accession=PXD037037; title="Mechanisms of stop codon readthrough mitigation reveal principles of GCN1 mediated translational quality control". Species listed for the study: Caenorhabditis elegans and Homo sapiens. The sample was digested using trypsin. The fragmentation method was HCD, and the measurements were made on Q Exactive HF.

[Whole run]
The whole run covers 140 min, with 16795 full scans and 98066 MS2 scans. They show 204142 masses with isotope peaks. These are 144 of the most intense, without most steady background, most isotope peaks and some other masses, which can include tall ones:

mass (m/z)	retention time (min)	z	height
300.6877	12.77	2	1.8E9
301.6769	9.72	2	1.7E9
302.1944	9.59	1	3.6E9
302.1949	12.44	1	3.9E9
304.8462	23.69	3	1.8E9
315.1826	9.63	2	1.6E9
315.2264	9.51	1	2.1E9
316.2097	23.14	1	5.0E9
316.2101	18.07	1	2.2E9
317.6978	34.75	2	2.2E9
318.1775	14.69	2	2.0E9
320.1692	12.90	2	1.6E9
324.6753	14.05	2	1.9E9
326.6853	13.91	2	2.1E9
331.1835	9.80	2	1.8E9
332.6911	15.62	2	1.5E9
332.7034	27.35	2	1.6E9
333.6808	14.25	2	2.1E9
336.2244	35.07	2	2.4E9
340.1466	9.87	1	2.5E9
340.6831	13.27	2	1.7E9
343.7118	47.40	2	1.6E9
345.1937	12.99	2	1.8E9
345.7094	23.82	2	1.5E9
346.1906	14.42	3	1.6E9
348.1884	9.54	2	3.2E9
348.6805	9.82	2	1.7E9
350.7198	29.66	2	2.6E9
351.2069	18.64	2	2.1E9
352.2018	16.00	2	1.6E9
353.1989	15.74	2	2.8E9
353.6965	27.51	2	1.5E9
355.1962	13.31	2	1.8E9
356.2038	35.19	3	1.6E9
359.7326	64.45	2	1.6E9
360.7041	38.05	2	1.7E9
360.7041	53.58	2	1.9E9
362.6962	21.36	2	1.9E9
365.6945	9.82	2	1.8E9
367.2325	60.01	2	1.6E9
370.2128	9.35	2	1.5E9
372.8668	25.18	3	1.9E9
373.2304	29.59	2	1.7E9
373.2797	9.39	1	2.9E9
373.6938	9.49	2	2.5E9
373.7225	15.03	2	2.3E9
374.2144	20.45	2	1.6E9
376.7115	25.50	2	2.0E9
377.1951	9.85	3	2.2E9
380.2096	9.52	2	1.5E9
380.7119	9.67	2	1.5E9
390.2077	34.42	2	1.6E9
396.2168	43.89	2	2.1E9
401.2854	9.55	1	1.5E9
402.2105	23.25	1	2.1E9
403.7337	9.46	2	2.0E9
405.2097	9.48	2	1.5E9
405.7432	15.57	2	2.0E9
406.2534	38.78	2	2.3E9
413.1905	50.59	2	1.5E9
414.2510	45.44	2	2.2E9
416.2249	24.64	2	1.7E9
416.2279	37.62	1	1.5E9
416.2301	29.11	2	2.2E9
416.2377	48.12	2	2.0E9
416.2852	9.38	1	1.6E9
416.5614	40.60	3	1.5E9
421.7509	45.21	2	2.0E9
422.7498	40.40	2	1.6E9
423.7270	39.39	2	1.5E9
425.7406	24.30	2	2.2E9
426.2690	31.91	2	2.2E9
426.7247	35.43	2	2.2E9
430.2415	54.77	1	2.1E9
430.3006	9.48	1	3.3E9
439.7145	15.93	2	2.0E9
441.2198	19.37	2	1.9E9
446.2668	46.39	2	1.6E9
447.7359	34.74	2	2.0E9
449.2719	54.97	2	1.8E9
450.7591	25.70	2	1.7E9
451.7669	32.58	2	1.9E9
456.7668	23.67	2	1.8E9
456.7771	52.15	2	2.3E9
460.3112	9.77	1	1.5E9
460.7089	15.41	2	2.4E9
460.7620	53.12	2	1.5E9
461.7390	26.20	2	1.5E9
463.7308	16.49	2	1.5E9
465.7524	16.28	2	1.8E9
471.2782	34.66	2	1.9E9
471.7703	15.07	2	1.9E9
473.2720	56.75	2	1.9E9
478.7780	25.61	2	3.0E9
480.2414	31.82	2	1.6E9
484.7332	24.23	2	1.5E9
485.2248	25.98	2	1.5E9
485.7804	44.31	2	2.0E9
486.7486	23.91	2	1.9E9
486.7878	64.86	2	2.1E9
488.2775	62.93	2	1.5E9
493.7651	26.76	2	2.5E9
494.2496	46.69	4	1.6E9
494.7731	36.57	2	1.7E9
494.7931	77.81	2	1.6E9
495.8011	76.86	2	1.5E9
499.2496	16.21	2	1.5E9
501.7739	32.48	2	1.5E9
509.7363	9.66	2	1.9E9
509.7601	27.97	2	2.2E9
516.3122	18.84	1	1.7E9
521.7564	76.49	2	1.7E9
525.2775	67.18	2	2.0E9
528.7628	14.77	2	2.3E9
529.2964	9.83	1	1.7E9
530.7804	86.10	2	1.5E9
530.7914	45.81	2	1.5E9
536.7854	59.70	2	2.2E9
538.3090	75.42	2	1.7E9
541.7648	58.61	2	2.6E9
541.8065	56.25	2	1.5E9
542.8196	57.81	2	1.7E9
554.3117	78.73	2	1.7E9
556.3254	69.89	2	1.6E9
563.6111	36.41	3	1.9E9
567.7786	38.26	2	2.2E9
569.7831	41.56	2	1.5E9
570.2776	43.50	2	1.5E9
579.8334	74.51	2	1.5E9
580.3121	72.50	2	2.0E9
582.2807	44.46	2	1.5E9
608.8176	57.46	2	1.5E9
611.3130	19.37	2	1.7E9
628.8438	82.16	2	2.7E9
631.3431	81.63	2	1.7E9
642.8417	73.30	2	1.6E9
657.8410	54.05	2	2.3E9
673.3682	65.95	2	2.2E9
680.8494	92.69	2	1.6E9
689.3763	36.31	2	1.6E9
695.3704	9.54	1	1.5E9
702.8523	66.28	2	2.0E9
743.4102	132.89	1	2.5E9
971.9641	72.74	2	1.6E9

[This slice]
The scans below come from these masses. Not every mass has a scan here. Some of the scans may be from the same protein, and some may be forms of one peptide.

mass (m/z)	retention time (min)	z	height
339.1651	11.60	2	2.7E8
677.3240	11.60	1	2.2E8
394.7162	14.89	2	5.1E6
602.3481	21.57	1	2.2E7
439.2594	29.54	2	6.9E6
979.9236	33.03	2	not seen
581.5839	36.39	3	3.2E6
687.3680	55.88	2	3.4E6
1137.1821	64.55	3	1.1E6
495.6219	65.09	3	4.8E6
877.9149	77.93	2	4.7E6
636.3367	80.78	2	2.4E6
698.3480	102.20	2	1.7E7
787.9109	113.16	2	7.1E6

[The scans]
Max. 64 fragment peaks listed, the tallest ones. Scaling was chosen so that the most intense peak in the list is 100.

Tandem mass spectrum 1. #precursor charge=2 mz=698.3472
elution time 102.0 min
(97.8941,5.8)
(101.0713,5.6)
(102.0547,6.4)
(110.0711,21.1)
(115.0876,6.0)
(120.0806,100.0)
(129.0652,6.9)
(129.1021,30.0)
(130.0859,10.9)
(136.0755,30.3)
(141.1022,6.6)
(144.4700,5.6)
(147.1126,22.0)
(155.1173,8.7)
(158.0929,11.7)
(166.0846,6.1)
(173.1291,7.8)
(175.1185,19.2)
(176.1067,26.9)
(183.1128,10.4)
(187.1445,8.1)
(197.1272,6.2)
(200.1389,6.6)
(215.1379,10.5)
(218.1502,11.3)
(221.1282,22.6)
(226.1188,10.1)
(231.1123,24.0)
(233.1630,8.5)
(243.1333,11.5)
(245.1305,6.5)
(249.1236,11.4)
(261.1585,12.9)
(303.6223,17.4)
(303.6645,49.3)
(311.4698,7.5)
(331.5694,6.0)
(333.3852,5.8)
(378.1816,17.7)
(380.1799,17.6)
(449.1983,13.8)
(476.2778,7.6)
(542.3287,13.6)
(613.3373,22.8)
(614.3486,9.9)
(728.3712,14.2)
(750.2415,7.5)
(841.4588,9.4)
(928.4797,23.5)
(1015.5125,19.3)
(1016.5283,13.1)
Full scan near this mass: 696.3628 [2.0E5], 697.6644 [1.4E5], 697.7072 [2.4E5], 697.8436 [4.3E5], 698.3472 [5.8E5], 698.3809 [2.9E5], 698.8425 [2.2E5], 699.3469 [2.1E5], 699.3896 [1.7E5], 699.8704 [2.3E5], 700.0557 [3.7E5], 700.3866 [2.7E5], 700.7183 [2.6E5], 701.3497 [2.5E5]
Marked peaks: none
Sequence: no peptide assigned

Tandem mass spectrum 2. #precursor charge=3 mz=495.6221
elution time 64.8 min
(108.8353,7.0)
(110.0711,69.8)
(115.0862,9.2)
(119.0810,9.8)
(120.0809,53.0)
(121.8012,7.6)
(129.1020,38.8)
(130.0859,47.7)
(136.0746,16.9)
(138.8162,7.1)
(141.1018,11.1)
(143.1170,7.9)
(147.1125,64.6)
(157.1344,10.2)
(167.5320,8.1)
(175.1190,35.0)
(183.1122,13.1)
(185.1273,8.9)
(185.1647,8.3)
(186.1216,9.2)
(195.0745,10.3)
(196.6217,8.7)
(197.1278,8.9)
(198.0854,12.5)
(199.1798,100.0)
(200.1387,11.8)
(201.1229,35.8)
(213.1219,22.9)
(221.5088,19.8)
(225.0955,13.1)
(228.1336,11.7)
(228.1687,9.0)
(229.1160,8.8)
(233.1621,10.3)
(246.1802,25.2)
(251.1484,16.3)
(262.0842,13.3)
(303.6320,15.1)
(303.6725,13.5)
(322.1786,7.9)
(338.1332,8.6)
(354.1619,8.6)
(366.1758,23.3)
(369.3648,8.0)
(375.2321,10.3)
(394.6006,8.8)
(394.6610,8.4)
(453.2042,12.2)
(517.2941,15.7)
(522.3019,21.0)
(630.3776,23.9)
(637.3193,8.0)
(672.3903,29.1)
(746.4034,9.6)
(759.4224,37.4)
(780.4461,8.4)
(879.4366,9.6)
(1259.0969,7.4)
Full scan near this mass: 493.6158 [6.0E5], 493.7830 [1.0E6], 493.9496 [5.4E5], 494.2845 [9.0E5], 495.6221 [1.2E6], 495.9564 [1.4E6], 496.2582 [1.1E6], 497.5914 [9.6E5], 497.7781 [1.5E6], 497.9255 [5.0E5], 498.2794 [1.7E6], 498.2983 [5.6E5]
Marked peaks: none
Sequence: no reliable match

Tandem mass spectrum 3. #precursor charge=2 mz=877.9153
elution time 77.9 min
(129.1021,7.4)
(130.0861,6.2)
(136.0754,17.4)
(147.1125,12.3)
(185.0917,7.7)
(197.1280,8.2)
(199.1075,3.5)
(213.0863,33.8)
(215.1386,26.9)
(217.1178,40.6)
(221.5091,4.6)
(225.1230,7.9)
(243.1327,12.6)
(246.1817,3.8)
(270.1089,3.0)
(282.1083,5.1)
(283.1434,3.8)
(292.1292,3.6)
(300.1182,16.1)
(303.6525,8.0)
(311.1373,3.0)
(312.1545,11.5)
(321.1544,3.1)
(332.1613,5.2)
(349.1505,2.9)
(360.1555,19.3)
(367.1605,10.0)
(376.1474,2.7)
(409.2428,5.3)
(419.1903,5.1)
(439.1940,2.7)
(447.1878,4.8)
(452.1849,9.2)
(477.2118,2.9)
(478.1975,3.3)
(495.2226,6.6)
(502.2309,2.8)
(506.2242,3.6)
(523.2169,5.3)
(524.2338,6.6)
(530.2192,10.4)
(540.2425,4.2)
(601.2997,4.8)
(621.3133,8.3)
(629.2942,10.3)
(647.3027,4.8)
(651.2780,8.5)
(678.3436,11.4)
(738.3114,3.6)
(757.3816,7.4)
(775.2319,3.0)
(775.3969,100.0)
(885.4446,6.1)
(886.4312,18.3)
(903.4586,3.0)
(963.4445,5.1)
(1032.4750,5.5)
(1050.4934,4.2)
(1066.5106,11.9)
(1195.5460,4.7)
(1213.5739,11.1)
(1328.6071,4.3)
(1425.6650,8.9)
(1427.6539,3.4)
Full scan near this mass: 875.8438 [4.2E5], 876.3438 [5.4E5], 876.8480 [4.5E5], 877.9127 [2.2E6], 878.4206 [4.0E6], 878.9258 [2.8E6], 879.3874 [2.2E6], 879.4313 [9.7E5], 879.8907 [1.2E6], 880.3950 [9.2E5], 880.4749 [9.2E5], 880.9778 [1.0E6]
Marked peaks:
147.1125	y1
246.1817	y2
409.2428	y3
621.3133	y5
678.3436	y6
775.3969	y7
903.4586	y8
1066.5106	y9
1213.5739	y10
1328.6071	y11
1425.6650	y12
243.1327	b2
129.1021	y1-H2O
130.0861	y1-NH3
757.3816	y7-H2O
885.4446	y8-H2O
886.4312	y8-NH3
225.1230	b2-H2O
312.1545	b3-H2O
524.2338	b5-H2O
215.1386	a2
185.0917	int. SP
213.0863	int. PD
270.1089	int. GPD
282.1083	int. SPD-H2O
283.1434	int. FY-CO
292.1292	int. YQ
300.1182	int. SPD
311.1373	int. FY
360.1555	int. PDF
367.1605	int. PGPD
376.1474	int. PDY
439.1940	int. FYQ
447.1878	int. SPDF
523.2169	int. PDFY
530.2192	int. PGPDY
629.2942	int. PGPDYV
651.2780	int. PDFYQ
136.0754	Y immonium
Sequence: ELSPDFYQPGPDYVK - near certain, 99%
Source protein: Junctophilin-1 (JPH1, Q9HDC5, Homo sapiens)

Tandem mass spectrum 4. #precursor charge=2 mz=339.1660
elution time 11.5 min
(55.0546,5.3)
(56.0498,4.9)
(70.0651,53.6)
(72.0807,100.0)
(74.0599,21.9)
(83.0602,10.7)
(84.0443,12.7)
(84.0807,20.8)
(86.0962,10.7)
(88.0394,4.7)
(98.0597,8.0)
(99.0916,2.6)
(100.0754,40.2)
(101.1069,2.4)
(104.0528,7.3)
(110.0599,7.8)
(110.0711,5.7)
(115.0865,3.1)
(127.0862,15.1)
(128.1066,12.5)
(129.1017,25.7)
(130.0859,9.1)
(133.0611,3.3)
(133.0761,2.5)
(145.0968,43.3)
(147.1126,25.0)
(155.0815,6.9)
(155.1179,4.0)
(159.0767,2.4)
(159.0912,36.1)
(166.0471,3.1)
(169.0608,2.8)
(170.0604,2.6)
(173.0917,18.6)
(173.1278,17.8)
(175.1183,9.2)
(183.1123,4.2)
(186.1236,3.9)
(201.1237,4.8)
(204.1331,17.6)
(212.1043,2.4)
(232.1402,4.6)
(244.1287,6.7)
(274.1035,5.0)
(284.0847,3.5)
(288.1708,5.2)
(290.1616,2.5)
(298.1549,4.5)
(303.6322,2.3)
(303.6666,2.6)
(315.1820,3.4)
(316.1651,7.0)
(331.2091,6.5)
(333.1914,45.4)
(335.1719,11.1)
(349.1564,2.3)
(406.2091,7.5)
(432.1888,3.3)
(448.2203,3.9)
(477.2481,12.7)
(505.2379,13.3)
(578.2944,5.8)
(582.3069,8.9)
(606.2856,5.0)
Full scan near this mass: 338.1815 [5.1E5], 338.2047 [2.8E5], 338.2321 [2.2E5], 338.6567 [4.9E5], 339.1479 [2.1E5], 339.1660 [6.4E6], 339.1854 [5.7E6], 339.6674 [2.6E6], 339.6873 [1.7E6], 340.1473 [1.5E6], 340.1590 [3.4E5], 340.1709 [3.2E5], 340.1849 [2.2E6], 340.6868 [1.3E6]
Marked peaks:
175.1183	y1
232.1402	y2
333.1914	y3
448.2203	y4
505.2379	y5
606.2856	y6
173.0917	b2
315.1820	y3-H2O
316.1651	y3-NH3
155.0815	b2-H2O
212.1043	b3-H2O
145.0968	a2
274.1035	int. TGD
74.0599	T immonium
88.0394	D immonium
Sequence: ATGDTGR - very likely, 90%
Source protein: Serine/threonine-protein kinase tousled-like 1 (tlk-1, P34314, Caenorhabditis elegans)

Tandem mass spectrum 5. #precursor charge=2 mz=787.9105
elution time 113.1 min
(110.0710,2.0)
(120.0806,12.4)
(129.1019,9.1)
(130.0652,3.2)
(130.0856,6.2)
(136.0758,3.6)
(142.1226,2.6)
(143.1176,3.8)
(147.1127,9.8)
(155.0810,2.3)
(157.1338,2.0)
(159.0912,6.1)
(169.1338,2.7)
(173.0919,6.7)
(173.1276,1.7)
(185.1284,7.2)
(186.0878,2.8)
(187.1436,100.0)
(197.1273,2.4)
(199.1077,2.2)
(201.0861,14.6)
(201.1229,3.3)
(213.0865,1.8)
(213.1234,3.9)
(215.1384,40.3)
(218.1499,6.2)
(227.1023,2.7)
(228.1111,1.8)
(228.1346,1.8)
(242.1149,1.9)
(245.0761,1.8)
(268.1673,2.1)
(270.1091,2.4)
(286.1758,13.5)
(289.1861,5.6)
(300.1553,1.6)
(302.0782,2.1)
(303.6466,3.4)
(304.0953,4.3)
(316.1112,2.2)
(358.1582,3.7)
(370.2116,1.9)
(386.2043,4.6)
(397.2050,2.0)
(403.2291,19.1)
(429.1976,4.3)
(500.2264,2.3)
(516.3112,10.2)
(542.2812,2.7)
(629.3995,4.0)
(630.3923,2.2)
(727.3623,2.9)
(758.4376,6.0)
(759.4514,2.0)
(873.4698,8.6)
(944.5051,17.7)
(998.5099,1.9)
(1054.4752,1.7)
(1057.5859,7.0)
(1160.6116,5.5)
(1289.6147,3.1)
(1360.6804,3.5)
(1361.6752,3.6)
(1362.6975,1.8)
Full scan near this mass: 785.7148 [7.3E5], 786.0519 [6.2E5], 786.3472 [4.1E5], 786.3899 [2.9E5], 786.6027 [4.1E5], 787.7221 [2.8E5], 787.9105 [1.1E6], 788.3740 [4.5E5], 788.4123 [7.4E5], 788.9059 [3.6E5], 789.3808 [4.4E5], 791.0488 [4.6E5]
Marked peaks:
516.3112	y4
629.3995	y5
758.4376	y6
873.4698	y7
1057.5859	y9
304.0953	b2
Sequence: [Acetyl]-M[Oxidation]NLTALDELVELR - very likely, 85%
Source protein: G-protein coupled receptors family 1 profile domain-containing protein (C54D10.5, Q18828, Caenorhabditis elegans)

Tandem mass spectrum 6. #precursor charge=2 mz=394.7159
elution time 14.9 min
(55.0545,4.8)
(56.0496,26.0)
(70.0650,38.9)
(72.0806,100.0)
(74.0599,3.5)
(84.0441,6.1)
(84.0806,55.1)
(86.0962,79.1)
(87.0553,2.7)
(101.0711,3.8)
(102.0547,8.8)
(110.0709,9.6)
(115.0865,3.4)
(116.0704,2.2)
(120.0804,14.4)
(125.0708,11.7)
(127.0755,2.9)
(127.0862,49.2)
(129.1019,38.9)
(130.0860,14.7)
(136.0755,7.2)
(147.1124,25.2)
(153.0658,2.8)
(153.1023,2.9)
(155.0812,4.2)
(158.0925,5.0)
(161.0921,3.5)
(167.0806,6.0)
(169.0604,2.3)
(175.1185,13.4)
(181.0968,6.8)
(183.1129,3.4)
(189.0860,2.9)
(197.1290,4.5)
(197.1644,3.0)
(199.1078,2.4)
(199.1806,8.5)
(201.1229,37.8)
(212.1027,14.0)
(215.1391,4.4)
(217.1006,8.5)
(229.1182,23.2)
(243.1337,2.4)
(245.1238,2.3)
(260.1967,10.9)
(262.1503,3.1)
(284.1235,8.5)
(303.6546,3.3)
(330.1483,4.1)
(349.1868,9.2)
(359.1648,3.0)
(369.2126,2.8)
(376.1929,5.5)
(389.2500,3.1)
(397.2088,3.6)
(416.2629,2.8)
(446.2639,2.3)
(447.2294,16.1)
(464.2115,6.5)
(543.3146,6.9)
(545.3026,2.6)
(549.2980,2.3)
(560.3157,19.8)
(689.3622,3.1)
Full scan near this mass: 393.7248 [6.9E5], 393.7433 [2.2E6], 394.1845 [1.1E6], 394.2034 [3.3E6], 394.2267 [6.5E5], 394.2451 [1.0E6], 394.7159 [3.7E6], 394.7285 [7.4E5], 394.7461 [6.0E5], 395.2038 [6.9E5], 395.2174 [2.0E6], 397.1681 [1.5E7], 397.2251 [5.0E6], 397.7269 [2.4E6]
Marked peaks:
175.1185	y1
262.1503	y2
376.1929	y3
447.2294	y4
560.3157	y5
689.3622	y6
229.1182	b2
158.0925	y1-NH3
245.1238	y2-NH3
359.1648	y3-NH3
201.1229	a2
72.0806	V immonium
84.0441	E-H2O immonium
86.0962	L/I immonium
87.0553	N immonium
102.0547	E immonium
Sequence: VEIANSR - near certain, 99%
Source protein: Junctophilin-1 (JPH1, Q9HDC5, Homo sapiens)

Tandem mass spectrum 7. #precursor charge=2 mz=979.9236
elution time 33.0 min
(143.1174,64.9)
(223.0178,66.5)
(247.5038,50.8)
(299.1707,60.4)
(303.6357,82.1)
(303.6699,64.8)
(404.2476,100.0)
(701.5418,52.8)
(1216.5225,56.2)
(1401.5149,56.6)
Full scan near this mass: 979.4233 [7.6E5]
Marked peaks:
404.2476	y4
299.1707	b3
143.1174	a2
Sequence: AVQNENSYQM[Oxidation]EEDGSLK via the M+1 peak - toss-up, 55%
Source protein: Sentrin-specific protease 5 (SENP5, Q96HI0, Homo sapiens), if the peptide is right

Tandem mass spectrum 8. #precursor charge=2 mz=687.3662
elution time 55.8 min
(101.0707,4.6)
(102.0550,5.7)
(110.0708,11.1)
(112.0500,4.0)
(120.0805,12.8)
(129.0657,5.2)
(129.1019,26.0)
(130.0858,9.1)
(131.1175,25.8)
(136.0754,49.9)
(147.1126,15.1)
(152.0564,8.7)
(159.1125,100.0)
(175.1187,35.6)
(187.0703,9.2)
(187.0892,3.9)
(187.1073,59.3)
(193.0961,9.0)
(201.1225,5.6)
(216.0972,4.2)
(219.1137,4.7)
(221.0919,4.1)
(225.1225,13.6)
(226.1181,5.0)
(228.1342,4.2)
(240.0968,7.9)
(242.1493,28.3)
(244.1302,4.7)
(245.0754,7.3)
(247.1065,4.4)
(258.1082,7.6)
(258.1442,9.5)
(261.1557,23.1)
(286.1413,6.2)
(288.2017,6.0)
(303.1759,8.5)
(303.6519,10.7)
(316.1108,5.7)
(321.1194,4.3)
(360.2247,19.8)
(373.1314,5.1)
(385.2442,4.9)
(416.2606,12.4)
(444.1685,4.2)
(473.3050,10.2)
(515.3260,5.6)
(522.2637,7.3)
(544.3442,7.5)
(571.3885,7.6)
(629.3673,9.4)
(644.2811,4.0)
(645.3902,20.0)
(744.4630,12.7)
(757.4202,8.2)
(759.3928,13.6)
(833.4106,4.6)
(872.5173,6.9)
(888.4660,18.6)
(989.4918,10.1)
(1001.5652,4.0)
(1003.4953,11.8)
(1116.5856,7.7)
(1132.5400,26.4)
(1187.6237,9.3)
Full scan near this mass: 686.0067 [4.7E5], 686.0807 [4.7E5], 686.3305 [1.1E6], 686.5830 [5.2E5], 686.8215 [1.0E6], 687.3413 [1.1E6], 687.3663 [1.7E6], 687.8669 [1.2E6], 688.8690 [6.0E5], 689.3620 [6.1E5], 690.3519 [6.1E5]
Marked peaks:
147.1126	y1
261.1557	y2
360.2247	y3
473.3050	y4
544.3442	y5
645.3902	y6
744.4630	y7
872.5173	y8
1001.5652	y9
1116.5856	y10
1187.6237	y11
187.1073	b2
258.1442	b3
129.1019	y1-H2O
130.0858	y1-NH3
244.1302	y2-NH3
159.1125	a2
286.1413	int. VAD
316.1108	int. ADE
385.2442	int. VTAI
444.1685	int. ADEQ
101.0707	Q immonium
102.0550	E immonium
Sequence: SVADEQVTAIVNK - near certain, 99%
Source protein: Junctophilin-1 (JPH1, Q9HDC5, Homo sapiens)

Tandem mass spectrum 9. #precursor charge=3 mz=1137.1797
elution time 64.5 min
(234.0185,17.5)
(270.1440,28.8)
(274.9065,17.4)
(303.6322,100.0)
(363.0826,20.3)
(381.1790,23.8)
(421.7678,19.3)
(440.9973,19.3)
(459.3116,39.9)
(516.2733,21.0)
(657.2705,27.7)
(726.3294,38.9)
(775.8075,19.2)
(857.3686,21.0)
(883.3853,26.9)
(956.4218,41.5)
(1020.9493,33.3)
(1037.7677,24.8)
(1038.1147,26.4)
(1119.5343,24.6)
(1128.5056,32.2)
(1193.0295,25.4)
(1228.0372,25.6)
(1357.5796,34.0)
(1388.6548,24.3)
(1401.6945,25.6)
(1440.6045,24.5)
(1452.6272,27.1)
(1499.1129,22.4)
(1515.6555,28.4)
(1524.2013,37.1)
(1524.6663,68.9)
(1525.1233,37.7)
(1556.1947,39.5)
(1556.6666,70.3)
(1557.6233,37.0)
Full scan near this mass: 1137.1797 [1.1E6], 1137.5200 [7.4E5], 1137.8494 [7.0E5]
Marked peaks:
459.3116	y3
516.2733	y8²⁺
726.3294	y12²⁺
956.4218	y16²⁺
1020.9493	y17²⁺
1228.0372	y21²⁺
1556.1947	y27²⁺
1499.1129	y26-NH3²⁺
270.1440	int. PAT
657.2705	int. PATEEE
Sequence: VVVPATEEEAEVDEFPTDGEM[Oxidation]SAQEEDRRK via the M+1 peak - toss-up, 45%
Source protein: Pescadillo homolog (PES1, O00541, Homo sapiens), if the peptide is right

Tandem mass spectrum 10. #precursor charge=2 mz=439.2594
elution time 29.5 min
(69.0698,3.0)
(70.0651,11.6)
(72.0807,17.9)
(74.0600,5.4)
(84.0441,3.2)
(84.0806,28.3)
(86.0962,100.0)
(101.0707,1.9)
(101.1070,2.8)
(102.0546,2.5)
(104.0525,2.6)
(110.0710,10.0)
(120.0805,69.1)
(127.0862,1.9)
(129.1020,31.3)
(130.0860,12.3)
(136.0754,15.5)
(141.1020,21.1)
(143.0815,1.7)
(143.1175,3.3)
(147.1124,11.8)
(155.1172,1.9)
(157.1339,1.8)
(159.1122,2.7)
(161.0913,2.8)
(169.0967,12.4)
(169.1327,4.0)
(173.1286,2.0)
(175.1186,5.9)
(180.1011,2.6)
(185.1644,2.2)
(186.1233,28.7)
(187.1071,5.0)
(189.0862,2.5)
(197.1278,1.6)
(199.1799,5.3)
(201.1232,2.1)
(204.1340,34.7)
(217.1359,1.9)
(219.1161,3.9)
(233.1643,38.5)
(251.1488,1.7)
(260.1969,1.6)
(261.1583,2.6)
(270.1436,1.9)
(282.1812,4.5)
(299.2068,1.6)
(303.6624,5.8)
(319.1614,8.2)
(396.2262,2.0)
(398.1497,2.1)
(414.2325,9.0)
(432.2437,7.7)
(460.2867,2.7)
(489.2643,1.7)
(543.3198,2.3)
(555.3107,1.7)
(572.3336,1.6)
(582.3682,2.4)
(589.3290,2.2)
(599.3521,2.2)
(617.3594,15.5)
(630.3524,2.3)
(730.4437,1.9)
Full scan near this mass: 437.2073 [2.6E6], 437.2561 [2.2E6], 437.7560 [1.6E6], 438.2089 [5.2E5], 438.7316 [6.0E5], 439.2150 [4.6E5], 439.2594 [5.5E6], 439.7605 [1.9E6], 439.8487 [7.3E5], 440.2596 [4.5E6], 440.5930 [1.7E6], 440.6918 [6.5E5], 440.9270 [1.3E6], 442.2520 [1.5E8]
Marked peaks:
147.1124	y1
260.1969	y2
489.2643	y4
617.3594	y5
730.4437	y6
261.1583	b2
129.1020	y1-H2O
130.0860	y1-NH3
599.3521	y5-H2O
233.1643	a2
84.0806	K-NH3 immonium
86.0962	L/I immonium
101.1070	K immonium
120.0805	F immonium
Sequence: FIKDNIK - toss-up, 40%; alternatively FIKGSTPK - long shot, 30%
More than one sequence is compatible with the scan.

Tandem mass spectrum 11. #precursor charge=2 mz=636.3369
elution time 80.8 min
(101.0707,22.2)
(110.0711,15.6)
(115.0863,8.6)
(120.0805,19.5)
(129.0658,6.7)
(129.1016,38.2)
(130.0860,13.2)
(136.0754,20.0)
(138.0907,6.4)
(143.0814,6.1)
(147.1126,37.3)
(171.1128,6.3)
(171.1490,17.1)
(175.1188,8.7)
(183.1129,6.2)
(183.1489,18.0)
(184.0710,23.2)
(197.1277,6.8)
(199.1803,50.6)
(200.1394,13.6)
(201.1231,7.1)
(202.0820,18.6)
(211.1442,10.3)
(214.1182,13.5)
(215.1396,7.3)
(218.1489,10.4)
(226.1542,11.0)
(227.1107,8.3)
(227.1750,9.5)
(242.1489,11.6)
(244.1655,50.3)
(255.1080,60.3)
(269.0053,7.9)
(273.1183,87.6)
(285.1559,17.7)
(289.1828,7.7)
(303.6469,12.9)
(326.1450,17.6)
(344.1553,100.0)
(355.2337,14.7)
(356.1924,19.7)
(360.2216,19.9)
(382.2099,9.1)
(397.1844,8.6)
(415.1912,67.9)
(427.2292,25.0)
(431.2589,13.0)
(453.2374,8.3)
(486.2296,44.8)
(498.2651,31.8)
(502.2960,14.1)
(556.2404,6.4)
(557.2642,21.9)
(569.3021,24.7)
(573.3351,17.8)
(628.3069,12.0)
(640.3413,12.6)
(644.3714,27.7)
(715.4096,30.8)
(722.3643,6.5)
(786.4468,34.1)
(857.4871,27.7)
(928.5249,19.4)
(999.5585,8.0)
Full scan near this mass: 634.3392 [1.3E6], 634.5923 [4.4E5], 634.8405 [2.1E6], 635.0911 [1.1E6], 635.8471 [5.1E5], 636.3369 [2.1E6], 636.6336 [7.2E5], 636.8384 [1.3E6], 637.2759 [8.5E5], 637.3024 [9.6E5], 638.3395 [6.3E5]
Marked peaks:
175.1188	y1
644.3714	y5
715.4096	y6
786.4468	y7
857.4871	y8
928.5249	y9
999.5585	y10
273.1183	b2
344.1553	b3
415.1912	b4
486.2296	b5
557.2642	b6
628.3069	b7
255.1080	b2-H2O
326.1450	b3-H2O
397.1844	b4-H2O
115.0863	int. AA-CO
143.0814	int. AA
214.1182	int. AAA
285.1559	int. AAAA
355.2337	int. AALV
101.0707	Q immonium
Sequence: [Carbamyl]-QTAAAAALVEQR - very likely, 90%
Source protein: Apoptotic enhancer 1 protein (ape-1, Q9XVN3, Caenorhabditis elegans)

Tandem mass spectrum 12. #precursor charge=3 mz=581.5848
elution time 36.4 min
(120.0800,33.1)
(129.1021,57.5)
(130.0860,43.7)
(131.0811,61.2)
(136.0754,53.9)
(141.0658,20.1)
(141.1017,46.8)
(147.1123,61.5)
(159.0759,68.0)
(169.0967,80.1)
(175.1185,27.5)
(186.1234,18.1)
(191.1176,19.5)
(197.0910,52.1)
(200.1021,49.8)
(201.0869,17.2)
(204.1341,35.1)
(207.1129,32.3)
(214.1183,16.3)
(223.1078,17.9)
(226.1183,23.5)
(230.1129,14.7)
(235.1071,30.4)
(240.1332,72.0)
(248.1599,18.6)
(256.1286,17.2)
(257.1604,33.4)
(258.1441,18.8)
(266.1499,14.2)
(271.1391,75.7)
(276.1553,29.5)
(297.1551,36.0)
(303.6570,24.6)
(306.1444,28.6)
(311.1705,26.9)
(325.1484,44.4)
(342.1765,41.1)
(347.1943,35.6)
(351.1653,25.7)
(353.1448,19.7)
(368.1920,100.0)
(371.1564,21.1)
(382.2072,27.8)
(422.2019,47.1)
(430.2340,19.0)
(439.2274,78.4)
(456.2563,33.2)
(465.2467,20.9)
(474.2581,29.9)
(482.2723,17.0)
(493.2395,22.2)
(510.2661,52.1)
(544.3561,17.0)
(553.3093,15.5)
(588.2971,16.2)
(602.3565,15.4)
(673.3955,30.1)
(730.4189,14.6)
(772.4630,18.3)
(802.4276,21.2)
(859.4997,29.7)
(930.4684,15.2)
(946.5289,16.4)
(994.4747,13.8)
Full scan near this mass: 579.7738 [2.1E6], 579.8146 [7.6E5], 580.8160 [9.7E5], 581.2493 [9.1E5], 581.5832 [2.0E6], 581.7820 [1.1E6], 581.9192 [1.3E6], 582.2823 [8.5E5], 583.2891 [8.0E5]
Marked peaks: none
Sequence: unidentified

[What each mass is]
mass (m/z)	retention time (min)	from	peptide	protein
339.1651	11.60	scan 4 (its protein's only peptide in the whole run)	ATGDTGR	tlk-1 (rests on one peptide)
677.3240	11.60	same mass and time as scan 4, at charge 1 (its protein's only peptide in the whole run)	ATGDTGR	tlk-1 (rests on one peptide)
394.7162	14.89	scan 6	VEIANSR	JPH1
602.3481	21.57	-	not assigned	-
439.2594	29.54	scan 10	FIKDNIK (only a guess)	-
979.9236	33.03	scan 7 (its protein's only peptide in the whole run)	AVQNENSYQM[Oxidation]EEDGSLK via the M+1 peak (uncertain)	SENP5, if the peptide is right (rests on one peptide)
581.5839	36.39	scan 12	not assigned	-
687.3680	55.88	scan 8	SVADEQVTAIVNK	JPH1
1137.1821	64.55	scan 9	VVVPATEEEAEVDEFPTDGEM[Oxidation]SAQEEDRRK via the M+1 peak (only a guess)	PES1, if the peptide is right
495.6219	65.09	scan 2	not assigned	-
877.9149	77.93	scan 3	ELSPDFYQPGPDYVK	JPH1
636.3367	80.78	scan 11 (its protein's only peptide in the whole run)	[Carbamyl]-QTAAAAALVEQR	ape-1 (rests on one peptide)
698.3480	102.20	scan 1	not assigned	-
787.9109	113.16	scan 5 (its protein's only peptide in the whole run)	[Acetyl]-M[Oxidation]NLTALDELVELR	C54D10.5 (rests on one peptide)

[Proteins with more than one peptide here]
- Scans 3, 6 and 8: 3 peptides of Junctophilin-1 (JPH1, Q9HDC5, Homo sapiens). These scans cover residues 374-380, 411-425 and 500-512 of its 661 residues.